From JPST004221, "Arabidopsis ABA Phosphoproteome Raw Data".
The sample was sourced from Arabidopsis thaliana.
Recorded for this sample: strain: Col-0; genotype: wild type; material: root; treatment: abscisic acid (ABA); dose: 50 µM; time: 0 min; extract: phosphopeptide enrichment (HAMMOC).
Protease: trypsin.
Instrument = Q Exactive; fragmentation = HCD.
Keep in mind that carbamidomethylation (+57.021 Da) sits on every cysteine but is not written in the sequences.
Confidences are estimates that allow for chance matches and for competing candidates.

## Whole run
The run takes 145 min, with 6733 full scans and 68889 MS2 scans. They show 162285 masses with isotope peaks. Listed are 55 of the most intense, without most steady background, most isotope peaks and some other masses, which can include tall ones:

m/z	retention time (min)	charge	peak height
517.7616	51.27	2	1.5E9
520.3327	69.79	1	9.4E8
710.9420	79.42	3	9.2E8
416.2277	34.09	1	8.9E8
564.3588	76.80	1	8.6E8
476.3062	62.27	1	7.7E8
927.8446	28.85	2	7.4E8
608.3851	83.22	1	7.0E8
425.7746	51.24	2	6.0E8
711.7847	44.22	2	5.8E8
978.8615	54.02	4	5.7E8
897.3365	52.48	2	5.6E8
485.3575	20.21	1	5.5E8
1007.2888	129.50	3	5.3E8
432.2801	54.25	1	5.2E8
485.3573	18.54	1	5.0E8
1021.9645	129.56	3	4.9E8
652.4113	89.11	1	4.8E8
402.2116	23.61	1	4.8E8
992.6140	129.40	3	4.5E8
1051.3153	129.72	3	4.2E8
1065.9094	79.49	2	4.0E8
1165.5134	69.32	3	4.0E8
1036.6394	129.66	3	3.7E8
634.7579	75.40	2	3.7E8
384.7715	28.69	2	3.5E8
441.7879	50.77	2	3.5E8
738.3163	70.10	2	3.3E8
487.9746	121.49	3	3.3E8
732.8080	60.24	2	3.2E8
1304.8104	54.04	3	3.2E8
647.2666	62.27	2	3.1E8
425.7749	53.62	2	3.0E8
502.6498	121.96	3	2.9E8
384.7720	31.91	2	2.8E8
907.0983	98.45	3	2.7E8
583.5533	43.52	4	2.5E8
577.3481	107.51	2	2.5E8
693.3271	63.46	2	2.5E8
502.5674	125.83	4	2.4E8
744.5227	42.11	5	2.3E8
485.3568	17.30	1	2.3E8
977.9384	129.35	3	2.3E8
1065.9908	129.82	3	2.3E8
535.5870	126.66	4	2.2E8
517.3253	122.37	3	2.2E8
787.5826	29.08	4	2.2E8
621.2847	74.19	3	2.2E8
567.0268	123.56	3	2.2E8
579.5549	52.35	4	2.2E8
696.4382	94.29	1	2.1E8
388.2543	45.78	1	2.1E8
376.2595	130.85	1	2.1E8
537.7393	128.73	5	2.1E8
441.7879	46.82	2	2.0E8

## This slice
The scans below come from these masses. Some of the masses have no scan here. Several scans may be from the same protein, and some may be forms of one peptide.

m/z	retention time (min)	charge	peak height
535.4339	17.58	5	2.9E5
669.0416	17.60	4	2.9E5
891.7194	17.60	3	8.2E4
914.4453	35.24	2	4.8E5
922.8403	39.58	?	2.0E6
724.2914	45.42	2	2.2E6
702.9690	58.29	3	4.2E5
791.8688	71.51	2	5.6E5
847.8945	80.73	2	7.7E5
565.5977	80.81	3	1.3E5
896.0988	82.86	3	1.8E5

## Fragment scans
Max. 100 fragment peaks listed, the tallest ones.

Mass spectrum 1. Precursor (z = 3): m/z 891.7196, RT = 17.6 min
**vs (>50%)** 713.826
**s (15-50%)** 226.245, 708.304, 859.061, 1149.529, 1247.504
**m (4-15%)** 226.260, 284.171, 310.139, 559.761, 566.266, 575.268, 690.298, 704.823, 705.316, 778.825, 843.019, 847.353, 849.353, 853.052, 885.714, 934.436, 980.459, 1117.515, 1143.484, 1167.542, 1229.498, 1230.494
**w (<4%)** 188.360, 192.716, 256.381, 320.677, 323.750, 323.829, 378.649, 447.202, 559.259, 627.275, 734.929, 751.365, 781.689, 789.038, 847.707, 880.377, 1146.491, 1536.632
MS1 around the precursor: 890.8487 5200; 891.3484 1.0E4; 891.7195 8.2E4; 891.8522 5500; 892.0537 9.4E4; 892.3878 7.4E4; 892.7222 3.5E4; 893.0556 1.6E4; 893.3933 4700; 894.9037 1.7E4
Candidate peptides:
- [+42.0106]-SSDRHT[+79.9663]PTKDPPDHPSSSSNHHK [0.35]
- [+42.0106]-S[+79.9663]SDRHTPTKDPPDHPSSSSNHHK [0.15]
- [+42.0106]-SS[+79.9663]DRHTPTKDPPDHPSSSSNHHK [0.05]
Positional isomers that this scan does not fully resolve.
Protein: Protein LIGHT-DEPENDENT SHORT HYPOCOTYLS 9 (LSH9, Q9SN52), if the peptide is right
Peak identities, assuming the first:
713.826: y13(2+)
859.061: precursor-H3PO4(3+)
1247.504: b10
708.304: b6-H3PO4
1149.529: b10-H3PO4
980.459: y9
885.714: precursor-H2O(3+)
705.316: y13-NH3(2+)
704.823: y13-H2O(2+)
310.139: internal DPP
934.436: y17(2+)
1117.515: y10
284.171: y2
847.353: b14(2+)
575.268: b10-H3PO4(2+)
778.825: b13(2+)
1230.494: b10-NH3
1229.498: b10-H2O
1146.491: b21-H3PO4(2+)
447.202: internal PPDH
559.259: y10(2+)

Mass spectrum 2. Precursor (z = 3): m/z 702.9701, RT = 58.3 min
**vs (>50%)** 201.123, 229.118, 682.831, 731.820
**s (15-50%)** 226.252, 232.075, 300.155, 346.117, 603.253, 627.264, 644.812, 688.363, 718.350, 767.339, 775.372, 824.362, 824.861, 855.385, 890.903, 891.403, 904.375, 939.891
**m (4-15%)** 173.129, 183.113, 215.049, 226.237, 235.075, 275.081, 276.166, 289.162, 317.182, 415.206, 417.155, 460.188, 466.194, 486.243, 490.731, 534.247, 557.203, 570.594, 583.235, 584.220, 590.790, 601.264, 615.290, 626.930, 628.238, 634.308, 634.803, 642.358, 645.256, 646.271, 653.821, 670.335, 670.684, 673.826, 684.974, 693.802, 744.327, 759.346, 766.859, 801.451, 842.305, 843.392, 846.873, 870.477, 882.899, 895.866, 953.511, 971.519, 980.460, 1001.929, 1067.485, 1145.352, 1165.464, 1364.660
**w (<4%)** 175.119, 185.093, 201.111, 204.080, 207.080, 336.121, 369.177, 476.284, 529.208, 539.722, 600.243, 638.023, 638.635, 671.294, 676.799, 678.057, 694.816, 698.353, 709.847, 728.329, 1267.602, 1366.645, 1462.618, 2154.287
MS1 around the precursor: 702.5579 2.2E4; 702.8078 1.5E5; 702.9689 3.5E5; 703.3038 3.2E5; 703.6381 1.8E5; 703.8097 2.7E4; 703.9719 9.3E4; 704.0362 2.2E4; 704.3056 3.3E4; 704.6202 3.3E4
Candidate peptides:
- DLACNAPSISHVEEAGS[+79.9663]GGR [0.99]
Protein: Protein STICHEL-like 2 (At4g24790, F4JRP8)
Peak identities:
682.831: y14-H3PO4(2+)
201.123: a2
731.820: y14(2+)
229.118: b2
824.861: y16(2+) M+1
718.350: y15-H3PO4(2+)
775.372: y16-H3PO4(2+)
824.362: y16(2+)
904.375: y17(2+)
767.339: y15(2+)
855.385: y17-H3PO4(2+)
300.155: b3
891.403: y18-H3PO4(2+) M+1
346.117: internal ACN
627.264: y18(3+) M+1
939.891: y18(2+)
890.903: y18-H3PO4(2+)
603.253: y17(3+)
232.075: internal AC
1067.485: y11-H3PO4
626.930: y18(3+)
843.392: y9-H3PO4
417.155: internal ACNA
744.327: y8-H3PO4
460.188: b4
275.081: internal CN
895.866: y17-NH3(2+)
1364.660: y14-H3PO4
289.162: y3
415.206: y5-H3PO4
534.247: y11-H3PO4(2+)
590.790: y12-H3PO4(2+)
583.235: y11(2+)
486.243: y6-H3PO4
584.220: y6
490.731: y10-H3PO4(2+)
980.460: y10-H3PO4
557.203: b5-NH3
842.305: y8
628.238: b6-NH3
1165.464: y11
634.308: y13-H3PO4(2+)
615.290: y7-H3PO4
185.093: internal PS
204.080: internal AC-CO
539.722: y10(2+)
175.119: y1
1267.602: y13-H3PO4

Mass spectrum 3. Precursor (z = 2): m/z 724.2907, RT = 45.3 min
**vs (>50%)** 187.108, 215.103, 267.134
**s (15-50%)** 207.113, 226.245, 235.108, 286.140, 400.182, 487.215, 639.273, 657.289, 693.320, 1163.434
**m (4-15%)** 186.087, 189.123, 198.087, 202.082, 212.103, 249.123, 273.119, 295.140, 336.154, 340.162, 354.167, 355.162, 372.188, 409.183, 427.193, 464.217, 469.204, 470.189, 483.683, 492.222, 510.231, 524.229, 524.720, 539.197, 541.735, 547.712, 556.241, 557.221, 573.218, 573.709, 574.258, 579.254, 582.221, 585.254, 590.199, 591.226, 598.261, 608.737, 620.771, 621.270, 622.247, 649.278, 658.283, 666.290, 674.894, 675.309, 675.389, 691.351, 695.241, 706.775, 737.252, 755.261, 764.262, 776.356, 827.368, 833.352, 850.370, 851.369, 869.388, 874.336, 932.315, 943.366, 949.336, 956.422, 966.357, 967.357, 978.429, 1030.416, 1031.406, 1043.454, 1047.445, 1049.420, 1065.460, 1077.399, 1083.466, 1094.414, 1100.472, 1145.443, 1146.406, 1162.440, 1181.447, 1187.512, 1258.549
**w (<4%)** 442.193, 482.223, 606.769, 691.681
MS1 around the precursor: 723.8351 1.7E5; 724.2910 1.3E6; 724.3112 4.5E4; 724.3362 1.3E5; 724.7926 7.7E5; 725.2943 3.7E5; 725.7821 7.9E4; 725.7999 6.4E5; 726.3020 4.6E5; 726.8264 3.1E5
Candidate peptides:
- DVANSST[+79.9663]PNQSFT [0.70]
- DVANSS[+79.9663]TPNQSFT [0.25]
Positional isomers that this scan does not fully resolve.
Protein: Protein LIGHT-DEPENDENT SHORT HYPOCOTYLS 9 (LSH9, Q9SN52)
Peak identities, assuming the first:
187.108: a2
215.103: b2
267.134: y2
286.140: b3
207.113: internal SF-CO
487.215: b5
693.320: y6
1163.434: b11-H2O
235.108: internal SF
400.182: b4
657.289: b7-H3PO4
336.154: y3-H2O
776.356: y7-H3PO4
1181.447: b11
249.123: y2-H2O
340.162: internal PNQ
1094.414: b10
949.336: b9-NH3
427.193: internal PNQS
273.119: internal ANS
186.087: internal AN
755.261: b7
574.258: internal PNQSF
557.221: b6-NH3
874.336: y7
202.082: internal NS
469.204: b5-H2O
967.357: b9 M+1
464.217: y4-H2O
354.167: y3
966.357: b9
556.241: b6-H2O
1083.466: b11-H3PO4
212.103: internal PN
737.252: b7-H2O
470.189: b5-NH3
372.188: a4
1162.440: y10
482.223: y4

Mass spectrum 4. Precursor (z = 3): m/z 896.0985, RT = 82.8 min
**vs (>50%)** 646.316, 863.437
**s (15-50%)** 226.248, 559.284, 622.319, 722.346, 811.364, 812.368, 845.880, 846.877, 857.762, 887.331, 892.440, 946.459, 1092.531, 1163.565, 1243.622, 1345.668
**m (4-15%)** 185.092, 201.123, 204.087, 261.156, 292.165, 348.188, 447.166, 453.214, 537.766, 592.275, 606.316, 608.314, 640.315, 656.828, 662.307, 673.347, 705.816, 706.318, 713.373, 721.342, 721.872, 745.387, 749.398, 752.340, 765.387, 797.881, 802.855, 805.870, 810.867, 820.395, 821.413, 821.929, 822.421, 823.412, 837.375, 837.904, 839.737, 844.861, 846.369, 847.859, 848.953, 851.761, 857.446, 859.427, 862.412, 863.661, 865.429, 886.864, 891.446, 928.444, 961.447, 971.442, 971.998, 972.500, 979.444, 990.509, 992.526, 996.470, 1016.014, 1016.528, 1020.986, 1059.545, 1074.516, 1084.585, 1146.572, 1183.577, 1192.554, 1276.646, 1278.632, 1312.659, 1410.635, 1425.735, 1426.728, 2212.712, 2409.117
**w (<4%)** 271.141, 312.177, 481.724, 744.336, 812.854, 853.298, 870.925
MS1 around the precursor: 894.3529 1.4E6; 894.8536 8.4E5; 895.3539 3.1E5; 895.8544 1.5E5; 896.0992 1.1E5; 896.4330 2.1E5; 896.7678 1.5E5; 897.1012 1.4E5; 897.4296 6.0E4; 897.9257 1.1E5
Candidate peptides:
- KYGQDGGSVSLALS[+79.9663]PSISNVSPNSNK [0.99]
Protein: AT-hook motif nuclear-localized protein 11 (AHL11, Q8L7L5)
Peak identities:
863.437: precursor-H3PO4(3+)
646.316: y6
559.284: y5
946.459: y9
1163.565: b12
622.319: y12(2+)
1092.531: b11
1345.668: b14-H3PO4
1243.622: y12
859.427: y8
713.373: y14-H3PO4(2+)
972.500: b20-H3PO4(2+) M+1
1276.646: b13
745.387: y7
1410.635: y13
979.444: b10
1146.572: y11
706.318: b7
971.998: b20-H3PO4(2+)
721.872: b15-H3PO4(2+)
1059.545: y10
656.828: y13-H3PO4(2+)
1020.986: b20(2+)
705.816: y13(2+)
961.447: b10-H2O
1426.728: y14-H3PO4 M+1
865.429: b18-H3PO4(2+)
797.881: y15(2+)
1312.659: y13-H3PO4
848.953: y17-H3PO4(2+)
765.387: b16-H3PO4(2+)
292.165: b2
1425.735: y14-H3PO4
971.442: b19(2+)
592.275: b5
821.929: b17-H3PO4(2+)
673.347: b14-H3PO4(2+)
185.092: internal PS
805.870: b16-NH3(2+)
348.188: y3
1074.516: b11-H2O
261.156: y2
862.412: b17-NH3(2+)
928.444: y9-H2O
201.123: internal SL
2409.117: b24-NH3
537.766: b11-H2O(2+)
870.925: b17(2+)
271.141: y5-H2O(2+)

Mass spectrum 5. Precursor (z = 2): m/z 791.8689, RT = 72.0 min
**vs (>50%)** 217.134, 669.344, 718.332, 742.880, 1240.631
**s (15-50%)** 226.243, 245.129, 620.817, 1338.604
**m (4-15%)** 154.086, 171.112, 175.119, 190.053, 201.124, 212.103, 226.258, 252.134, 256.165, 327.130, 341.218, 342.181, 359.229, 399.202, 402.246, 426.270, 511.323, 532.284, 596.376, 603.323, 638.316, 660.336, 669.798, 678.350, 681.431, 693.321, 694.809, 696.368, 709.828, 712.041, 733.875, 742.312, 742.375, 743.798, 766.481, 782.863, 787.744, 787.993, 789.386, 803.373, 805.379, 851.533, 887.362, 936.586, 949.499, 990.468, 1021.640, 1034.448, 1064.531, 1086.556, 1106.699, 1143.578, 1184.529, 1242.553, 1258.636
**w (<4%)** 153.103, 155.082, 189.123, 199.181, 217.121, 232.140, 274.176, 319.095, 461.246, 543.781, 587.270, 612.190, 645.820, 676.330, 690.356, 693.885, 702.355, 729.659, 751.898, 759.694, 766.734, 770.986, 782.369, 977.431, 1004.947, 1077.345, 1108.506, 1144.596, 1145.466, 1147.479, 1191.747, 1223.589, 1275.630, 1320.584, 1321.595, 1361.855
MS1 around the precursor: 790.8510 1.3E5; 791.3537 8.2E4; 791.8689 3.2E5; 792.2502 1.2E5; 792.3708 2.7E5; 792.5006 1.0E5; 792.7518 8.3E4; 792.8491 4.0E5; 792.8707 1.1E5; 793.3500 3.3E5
Candidate peptides:
- FPPGPSLS[+79.9663]SSGSLNR [0.40]
- FPPGPSLSS[+79.9663]SGSLNR [0.30]
- FPPGPSLSSS[+79.9663]GSLNR [0.15]
- FPPGPSLSSSGS[+79.9663]LNR [0.15]
Positional isomers that this scan does not fully resolve.
Protein: At5g25170 (At5g25170, Q6NQ19)
Peak identities, assuming the first:
669.344: y14-H3PO4(2+)
742.880: precursor-H3PO4(2+)
1240.631: y13-H3PO4
217.134: a2
718.332: y14(2+)
1338.604: y13
245.129: b2
620.817: y13-H3PO4(2+)
782.863: precursor-H2O(2+)
175.119: y1
789.386: y8-H3PO4
887.362: y8
1086.556: y11-H3PO4
1143.578: y12-H3PO4
399.202: b4
402.246: y3
1184.529: y11
201.124: internal SL
252.134: internal PPG
696.368: b7
342.181: b3
543.781: y11-H3PO4(2+)
155.082: internal PG
1321.595: y13-H2O M+1
702.355: y7-H2O
1320.584: y13-H2O

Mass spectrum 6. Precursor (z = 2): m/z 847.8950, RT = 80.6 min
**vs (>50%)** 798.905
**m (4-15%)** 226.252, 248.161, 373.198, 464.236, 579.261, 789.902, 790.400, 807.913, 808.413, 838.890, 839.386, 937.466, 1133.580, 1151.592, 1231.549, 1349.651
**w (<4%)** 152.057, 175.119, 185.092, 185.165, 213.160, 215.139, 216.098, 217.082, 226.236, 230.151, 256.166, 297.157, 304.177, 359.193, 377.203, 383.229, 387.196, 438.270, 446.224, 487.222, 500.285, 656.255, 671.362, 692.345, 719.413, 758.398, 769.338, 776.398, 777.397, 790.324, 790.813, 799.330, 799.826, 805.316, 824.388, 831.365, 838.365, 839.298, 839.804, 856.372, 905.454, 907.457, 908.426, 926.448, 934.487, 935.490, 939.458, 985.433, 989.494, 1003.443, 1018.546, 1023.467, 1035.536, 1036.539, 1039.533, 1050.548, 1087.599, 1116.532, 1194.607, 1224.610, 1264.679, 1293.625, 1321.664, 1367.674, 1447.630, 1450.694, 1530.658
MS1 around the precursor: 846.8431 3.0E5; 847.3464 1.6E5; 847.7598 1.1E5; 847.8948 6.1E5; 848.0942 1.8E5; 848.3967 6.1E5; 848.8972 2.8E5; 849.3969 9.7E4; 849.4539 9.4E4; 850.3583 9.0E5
Candidate peptides:
- RFS[+79.9663]GQLSFIDSETK [0.99]
Protein: a variant or close relative of hypothetical protein (AT9943_LOCUS1187, A0A7G2DQK5)
Peak identities:
798.905: precursor-H3PO4(2+)
248.161: y2
464.236: y4
839.386: precursor-NH3(2+)
373.198: b3-H3PO4
838.890: precursor-H2O(2+)
1133.580: b10-H3PO4
1231.549: b10
579.261: y5
1349.651: b12-H3PO4
1224.610: y11
304.177: b2
1447.630: b12
926.448: y8
769.338: b6
838.365: b7-H2O
1116.532: b9
985.433: b8-H2O
1039.533: y9
230.151: y2-H2O
692.345: y6
1018.546: b9-H3PO4
1003.443: b8
856.372: b7
359.193: y3-H2O
446.224: y4-H2O
671.362: b6-H3PO4
377.203: y3
758.398: b7-H3PO4
217.082: internal SE
1450.694: b13-H3PO4
656.255: b5
1530.658: b13-H2O
1293.625: y12-H3PO4

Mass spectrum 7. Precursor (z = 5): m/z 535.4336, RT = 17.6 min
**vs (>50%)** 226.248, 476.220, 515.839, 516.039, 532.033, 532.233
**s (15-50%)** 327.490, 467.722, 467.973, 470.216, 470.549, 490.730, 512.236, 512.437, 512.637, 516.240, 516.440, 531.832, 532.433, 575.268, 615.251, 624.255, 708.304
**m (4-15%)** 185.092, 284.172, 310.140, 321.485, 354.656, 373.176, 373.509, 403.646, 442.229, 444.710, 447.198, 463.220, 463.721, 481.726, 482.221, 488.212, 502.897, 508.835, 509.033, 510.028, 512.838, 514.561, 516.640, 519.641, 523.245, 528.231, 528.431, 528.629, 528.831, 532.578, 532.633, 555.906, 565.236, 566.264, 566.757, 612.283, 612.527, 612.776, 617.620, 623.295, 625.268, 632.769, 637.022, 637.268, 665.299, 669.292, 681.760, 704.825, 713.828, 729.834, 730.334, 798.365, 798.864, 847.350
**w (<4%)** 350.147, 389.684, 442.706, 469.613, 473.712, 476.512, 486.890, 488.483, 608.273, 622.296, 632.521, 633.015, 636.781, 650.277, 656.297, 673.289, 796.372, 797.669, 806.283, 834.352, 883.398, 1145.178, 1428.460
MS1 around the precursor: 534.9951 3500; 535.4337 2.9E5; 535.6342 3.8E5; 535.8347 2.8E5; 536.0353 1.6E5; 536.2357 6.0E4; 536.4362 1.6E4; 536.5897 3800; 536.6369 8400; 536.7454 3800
Candidate peptides:
- [+42.0106]-SSDRHT[+79.9663]PTKDPPDHPSSSSNHHK [0.99]
Protein: Protein LIGHT-DEPENDENT SHORT HYPOCOTYLS 9 (LSH9, Q9SN52)
Peak identities:
476.220: y13(3+)
516.039: precursor-H3PO4(5+) M+1
532.033: precursor-NH3(5+)
515.839: precursor-H3PO4(5+)
532.233: precursor-NH3(5+) M+1
531.832: precursor-H2O(5+)
575.268: b10-H3PO4(2+)
624.255: b10(2+)
490.730: y9(2+)
516.240: precursor-H3PO4(5+) M+2
516.440: precursor-H3PO4(5+) M+3
708.304: b6-H3PO4
532.433: precursor-NH3(5+) M+2
615.251: b10-H2O(2+)
327.490: y9(3+)
403.646: b6(2+)
713.828: y13(2+)
532.633: precursor-NH3(5+) M+3
354.656: b6-H3PO4(2+)
625.268: b5
565.236: b14(3+)
623.295: y17(3+)
481.726: y9-H2O(2+)
442.229: internal PTKD
482.221: y9-NH3(2+)
665.299: y12(2+)
798.864: b14-H3PO4(2+) M+1
730.334: b13-H3PO4(2+) M+1
284.172: y2
373.176: y10(3+)
447.198: internal PPDH
514.561: y14(3+)
310.140: internal DPP
847.350: b14(2+)
488.212: b4
704.825: y13-H2O(2+)
185.092: internal PS
798.365: b14-H3PO4(2+)
729.834: b13-H3PO4(2+)
806.283: b6
796.372: y7
883.398: y8
389.684: y7-H2O(2+)
350.147: internal PDH
656.297: y12-H2O(2+)

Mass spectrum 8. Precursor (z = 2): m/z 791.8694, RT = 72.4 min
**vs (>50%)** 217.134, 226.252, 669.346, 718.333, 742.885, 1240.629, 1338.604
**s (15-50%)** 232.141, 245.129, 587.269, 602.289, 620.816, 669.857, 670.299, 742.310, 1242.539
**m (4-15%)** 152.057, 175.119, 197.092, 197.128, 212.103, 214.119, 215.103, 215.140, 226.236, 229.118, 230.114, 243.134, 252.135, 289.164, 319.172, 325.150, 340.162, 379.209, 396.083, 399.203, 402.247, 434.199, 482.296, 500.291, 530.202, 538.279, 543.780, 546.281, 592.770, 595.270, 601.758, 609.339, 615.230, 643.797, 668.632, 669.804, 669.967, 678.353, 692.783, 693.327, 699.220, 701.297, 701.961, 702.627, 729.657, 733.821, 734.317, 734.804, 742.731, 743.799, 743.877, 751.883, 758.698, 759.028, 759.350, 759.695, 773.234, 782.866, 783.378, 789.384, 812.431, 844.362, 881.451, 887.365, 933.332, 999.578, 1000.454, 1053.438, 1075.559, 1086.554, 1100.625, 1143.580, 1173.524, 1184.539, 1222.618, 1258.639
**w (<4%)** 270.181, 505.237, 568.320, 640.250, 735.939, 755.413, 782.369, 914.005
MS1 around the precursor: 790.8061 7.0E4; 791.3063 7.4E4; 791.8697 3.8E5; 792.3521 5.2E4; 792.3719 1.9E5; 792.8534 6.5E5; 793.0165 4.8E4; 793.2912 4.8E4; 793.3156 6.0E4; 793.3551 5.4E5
Candidate peptides:
- FPPGPSLS[+79.9663]SSGSLNR [0.60]
- FPPGPSLSS[+79.9663]SGSLNR [0.25]
- FPPGPSLSSS[+79.9663]GSLNR [0.10]
- FPPGPSLSSSGS[+79.9663]LNR [0.05]
Positional isomers that this scan does not fully resolve.
Protein: At5g25170 (At5g25170, Q6NQ19)
Peak identities, assuming the first:
669.346: y14-H3PO4(2+)
742.885: precursor-H3PO4(2+)
1338.604: y13
1240.629: y13-H3PO4
718.333: y14(2+)
217.134: a2
245.129: b2
620.816: y13-H3PO4(2+)
782.866: precursor-H2O(2+)
175.119: y1
1143.580: y12-H3PO4
789.384: y8-H3PO4
1184.539: y11
669.804: y13(2+)
399.203: b4
887.365: y8
402.247: y3
543.780: y11-H3PO4(2+)
1086.554: y11-H3PO4
592.770: y11(2+)
252.135: internal PPG
1000.454: y9
289.164: y2

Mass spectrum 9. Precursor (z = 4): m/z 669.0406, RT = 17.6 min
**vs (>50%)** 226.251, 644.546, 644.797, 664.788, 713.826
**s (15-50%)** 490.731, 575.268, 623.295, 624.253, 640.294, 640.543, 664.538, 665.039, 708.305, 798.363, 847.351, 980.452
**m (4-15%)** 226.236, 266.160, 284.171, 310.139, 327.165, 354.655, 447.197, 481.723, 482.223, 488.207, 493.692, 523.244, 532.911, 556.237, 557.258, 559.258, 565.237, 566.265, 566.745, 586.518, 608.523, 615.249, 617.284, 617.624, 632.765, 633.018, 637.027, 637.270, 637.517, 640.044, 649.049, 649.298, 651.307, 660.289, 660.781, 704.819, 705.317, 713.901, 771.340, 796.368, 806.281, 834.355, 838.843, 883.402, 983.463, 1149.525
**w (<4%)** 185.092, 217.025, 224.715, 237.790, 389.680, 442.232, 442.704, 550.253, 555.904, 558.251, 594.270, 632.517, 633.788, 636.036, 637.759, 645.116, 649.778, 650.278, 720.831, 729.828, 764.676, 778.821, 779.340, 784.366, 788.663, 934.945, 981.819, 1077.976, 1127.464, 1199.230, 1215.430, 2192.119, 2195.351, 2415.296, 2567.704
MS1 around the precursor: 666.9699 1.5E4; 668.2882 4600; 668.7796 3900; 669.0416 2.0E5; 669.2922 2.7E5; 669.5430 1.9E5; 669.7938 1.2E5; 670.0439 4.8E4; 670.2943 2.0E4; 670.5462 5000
The same neutral mass as scan 7, at another charge and at about the same time. The peaks in common include that scan's b14(2+), b14(3+), y2, y7, y8, y9(2+), y13(2+) and y17(3+).
Candidate peptides:
- [+42.0106]-SSDRHT[+79.9663]PTKDPPDHPSSSSNHHK [0.95]
Protein: Protein LIGHT-DEPENDENT SHORT HYPOCOTYLS 9 (LSH9, Q9SN52)
Peak identities:
644.797: precursor-H3PO4(4+) M+1
713.826: y13(2+)
664.788: precursor-NH3(4+)
644.546: precursor-H3PO4(4+)
665.039: precursor-NH3(4+) M+1
490.731: y9(2+)
664.538: precursor-H2O(4+)
708.305: b6-H3PO4
624.253: b10(2+)
980.452: y9
623.295: y17(3+)
798.363: b14-H3PO4(2+)
575.268: b10-H3PO4(2+)
847.351: b14(2+)
566.745: b9(2+)
565.237: b14(3+)
705.317: y13-NH3(2+)
883.402: y8
771.340: y14(2+)
447.197: internal PPDH
704.819: y13-H2O(2+)
796.368: y7
559.258: y10(2+)
1149.525: b10-H3PO4
284.171: y2
493.692: b8-H2O(2+)
354.655: b6-H3PO4(2+)
806.281: b6
615.249: b10-H2O(2+)
488.207: b4
838.843: b14-NH3(2+)
310.139: internal DPP
481.723: y9-H2O(2+)
266.160: y2-H2O
557.258: y15(3+)
442.232: internal PTKD
729.828: b13-H3PO4(2+)
778.821: b13(2+)
550.253: y10-H2O(2+)
185.092: internal PS
779.340: y7-NH3
389.680: y7-H2O(2+)
1077.976: b20-H3PO4(2+)

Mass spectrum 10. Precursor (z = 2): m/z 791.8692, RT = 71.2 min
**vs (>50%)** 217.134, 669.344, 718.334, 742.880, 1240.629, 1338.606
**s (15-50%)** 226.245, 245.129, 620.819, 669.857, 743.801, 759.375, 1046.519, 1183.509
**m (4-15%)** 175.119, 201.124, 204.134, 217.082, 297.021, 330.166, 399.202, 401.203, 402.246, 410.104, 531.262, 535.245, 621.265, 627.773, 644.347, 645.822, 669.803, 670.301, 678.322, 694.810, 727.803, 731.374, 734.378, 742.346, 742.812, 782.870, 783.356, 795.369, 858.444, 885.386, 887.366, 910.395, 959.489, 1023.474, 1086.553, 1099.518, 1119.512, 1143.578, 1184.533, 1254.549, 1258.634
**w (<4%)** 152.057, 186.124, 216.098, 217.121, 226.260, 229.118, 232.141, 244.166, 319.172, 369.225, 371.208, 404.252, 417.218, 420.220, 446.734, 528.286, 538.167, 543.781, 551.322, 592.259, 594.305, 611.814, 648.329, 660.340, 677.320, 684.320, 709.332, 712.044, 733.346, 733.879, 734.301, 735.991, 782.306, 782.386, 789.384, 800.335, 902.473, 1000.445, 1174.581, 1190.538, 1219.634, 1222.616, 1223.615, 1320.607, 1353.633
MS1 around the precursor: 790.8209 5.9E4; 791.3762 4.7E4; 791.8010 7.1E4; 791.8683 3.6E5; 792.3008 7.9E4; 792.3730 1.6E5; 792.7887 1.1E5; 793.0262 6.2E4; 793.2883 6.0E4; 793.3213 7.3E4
Candidate peptides:
- FPPGPSLSSSGS[+79.9663]LNR [0.45]
- FPPGPSLSS[+79.9663]SGSLNR [0.35]
- FPPGPSLSSS[+79.9663]GSLNR [0.10]
- FPPGPSLS[+79.9663]SSGSLNR [0.05]
Positional isomers that this scan does not fully resolve.
Protein: At5g25170 (At5g25170, Q6NQ19)
Peak identities, assuming the first:
742.880: precursor-H3PO4(2+)
669.344: y14-H3PO4(2+)
1240.629: y13-H3PO4
1338.606: y13
718.334: y14(2+)
217.134: a2
245.129: b2
620.819: y13-H3PO4(2+)
670.301: y13(2+) M+1
175.119: y1
783.356: precursor-NH3(2+)
201.124: internal SL
1184.533: y11
669.803: y13(2+)
1086.553: y11-H3PO4
399.202: b4
887.366: y8
1143.578: y12-H3PO4
402.246: y3
709.332: y14-H2O(2+)
789.384: y8-H3PO4
1000.445: y9
902.473: y9-H3PO4
543.781: y11-H3PO4(2+)
800.335: y7
371.208: a4
528.286: y5-H3PO4

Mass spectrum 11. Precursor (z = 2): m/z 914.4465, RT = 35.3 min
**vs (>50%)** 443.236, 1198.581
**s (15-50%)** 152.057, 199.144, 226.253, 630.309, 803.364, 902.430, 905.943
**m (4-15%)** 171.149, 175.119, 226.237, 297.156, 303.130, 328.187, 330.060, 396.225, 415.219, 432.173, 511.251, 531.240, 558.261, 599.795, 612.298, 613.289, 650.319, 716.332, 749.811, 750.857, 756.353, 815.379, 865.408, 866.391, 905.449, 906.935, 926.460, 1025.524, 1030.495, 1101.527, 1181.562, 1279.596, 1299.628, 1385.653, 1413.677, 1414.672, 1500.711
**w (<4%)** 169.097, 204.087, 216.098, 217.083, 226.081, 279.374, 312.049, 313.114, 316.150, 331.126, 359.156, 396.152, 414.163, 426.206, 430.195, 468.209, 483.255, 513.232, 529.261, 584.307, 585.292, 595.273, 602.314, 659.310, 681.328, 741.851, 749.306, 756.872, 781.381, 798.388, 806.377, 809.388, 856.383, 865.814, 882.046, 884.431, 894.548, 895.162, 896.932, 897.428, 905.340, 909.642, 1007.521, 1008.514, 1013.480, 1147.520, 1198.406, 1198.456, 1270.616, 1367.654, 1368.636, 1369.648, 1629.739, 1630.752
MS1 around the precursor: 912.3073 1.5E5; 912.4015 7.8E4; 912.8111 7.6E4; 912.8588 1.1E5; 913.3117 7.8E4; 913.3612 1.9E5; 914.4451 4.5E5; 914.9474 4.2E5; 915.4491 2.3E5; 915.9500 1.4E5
Candidate peptides:
- VVESNTPAQVSGTDPGNR [0.99]
Protein: hypothetical protein (AT9943_LOCUS8774, A0A7G2EEI5)
Peak identities:
1198.581: y12
443.236: y4
803.364: y8
630.309: b6
902.430: y9
199.144: b2
1299.628: y13
716.332: y7
171.149: a2
612.298: b6-H2O
1025.524: b10
599.795: y12(2+)
1500.711: y15
1030.495: y10
1385.653: b14
815.379: y16(2+)
175.119: y1
558.261: y5
432.173: internal ESNT
1414.672: y14 M+1
328.187: b3
650.319: y13(2+)
926.460: b9
750.857: y15(2+)
297.156: internal PAQ
511.251: b5-H2O
396.225: internal PAQV
303.130: internal SNT
1413.677: y14
415.219: b4
1181.562: y12-NH3
1101.527: y11
313.114: internal ESN-H2O
806.377: y16-H2O(2+)
1630.752: y16 M+1
741.851: y15-H2O(2+)
1007.521: b10-H2O
217.083: internal ES
331.126: internal ESN
1629.739: y16
529.261: b5
483.255: internal PAQVS
1367.654: b14-H2O
426.206: y4-NH3
659.310: y6
1270.616: b13
316.150: internal VES
430.195: internal VESN
1369.648: b14-NH3 M+1
169.097: internal PA
1368.636: b14-NH3
602.314: a6
216.098: internal NT

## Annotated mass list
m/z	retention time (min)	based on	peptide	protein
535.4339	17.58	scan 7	[+42.0106]-SSDRHT[+79.9663]PTKDPPDHPSSSSNHHK	LSH9
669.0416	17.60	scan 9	[+42.0106]-SSDRHT[+79.9663]PTKDPPDHPSSSSNHHK	LSH9
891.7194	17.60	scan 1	[+42.0106]-SSDRHT[+79.9663]PTKDPPDHPSSSSNHHK (only a guess)	LSH9, if the peptide is right
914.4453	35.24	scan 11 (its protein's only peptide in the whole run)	VVESNTPAQVSGTDPGNR	hypothetical protein (A0A7G2EEI5) (rests on one peptide)
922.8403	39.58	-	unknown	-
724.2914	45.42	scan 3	DVANSST[+79.9663]PNQSFT (site uncertain)	LSH9
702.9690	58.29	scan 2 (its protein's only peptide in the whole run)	DLACNAPSISHVEEAGS[+79.9663]GGR	At4g24790 (rests on one peptide)
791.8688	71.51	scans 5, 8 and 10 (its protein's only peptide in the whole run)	FPPGPSLS[+79.9663]SSGSLNR (site uncertain)	At5g25170 (Q6NQ19) (rests on one peptide)
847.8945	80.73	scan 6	RFS[+79.9663]GQLSFIDSETK	a variant or close relative of hypothetical protein (A0A7G2DQK5)
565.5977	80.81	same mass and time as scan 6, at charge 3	RFS[+79.9663]GQLSFIDSETK	a variant or close relative of hypothetical protein (A0A7G2DQK5)
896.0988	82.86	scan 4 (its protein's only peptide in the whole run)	KYGQDGGSVSLALS[+79.9663]PSISNVSPNSNK	AHL11 (rests on one peptide)

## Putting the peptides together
- Scans 3, 7 and 9: 2 peptides of Protein LIGHT-DEPENDENT SHORT HYPOCOTYLS 9 (LSH9, Q9SN52). These scans cover residues 2-24 and 179-191 of its 191 residues. Scan 1 may belong here too.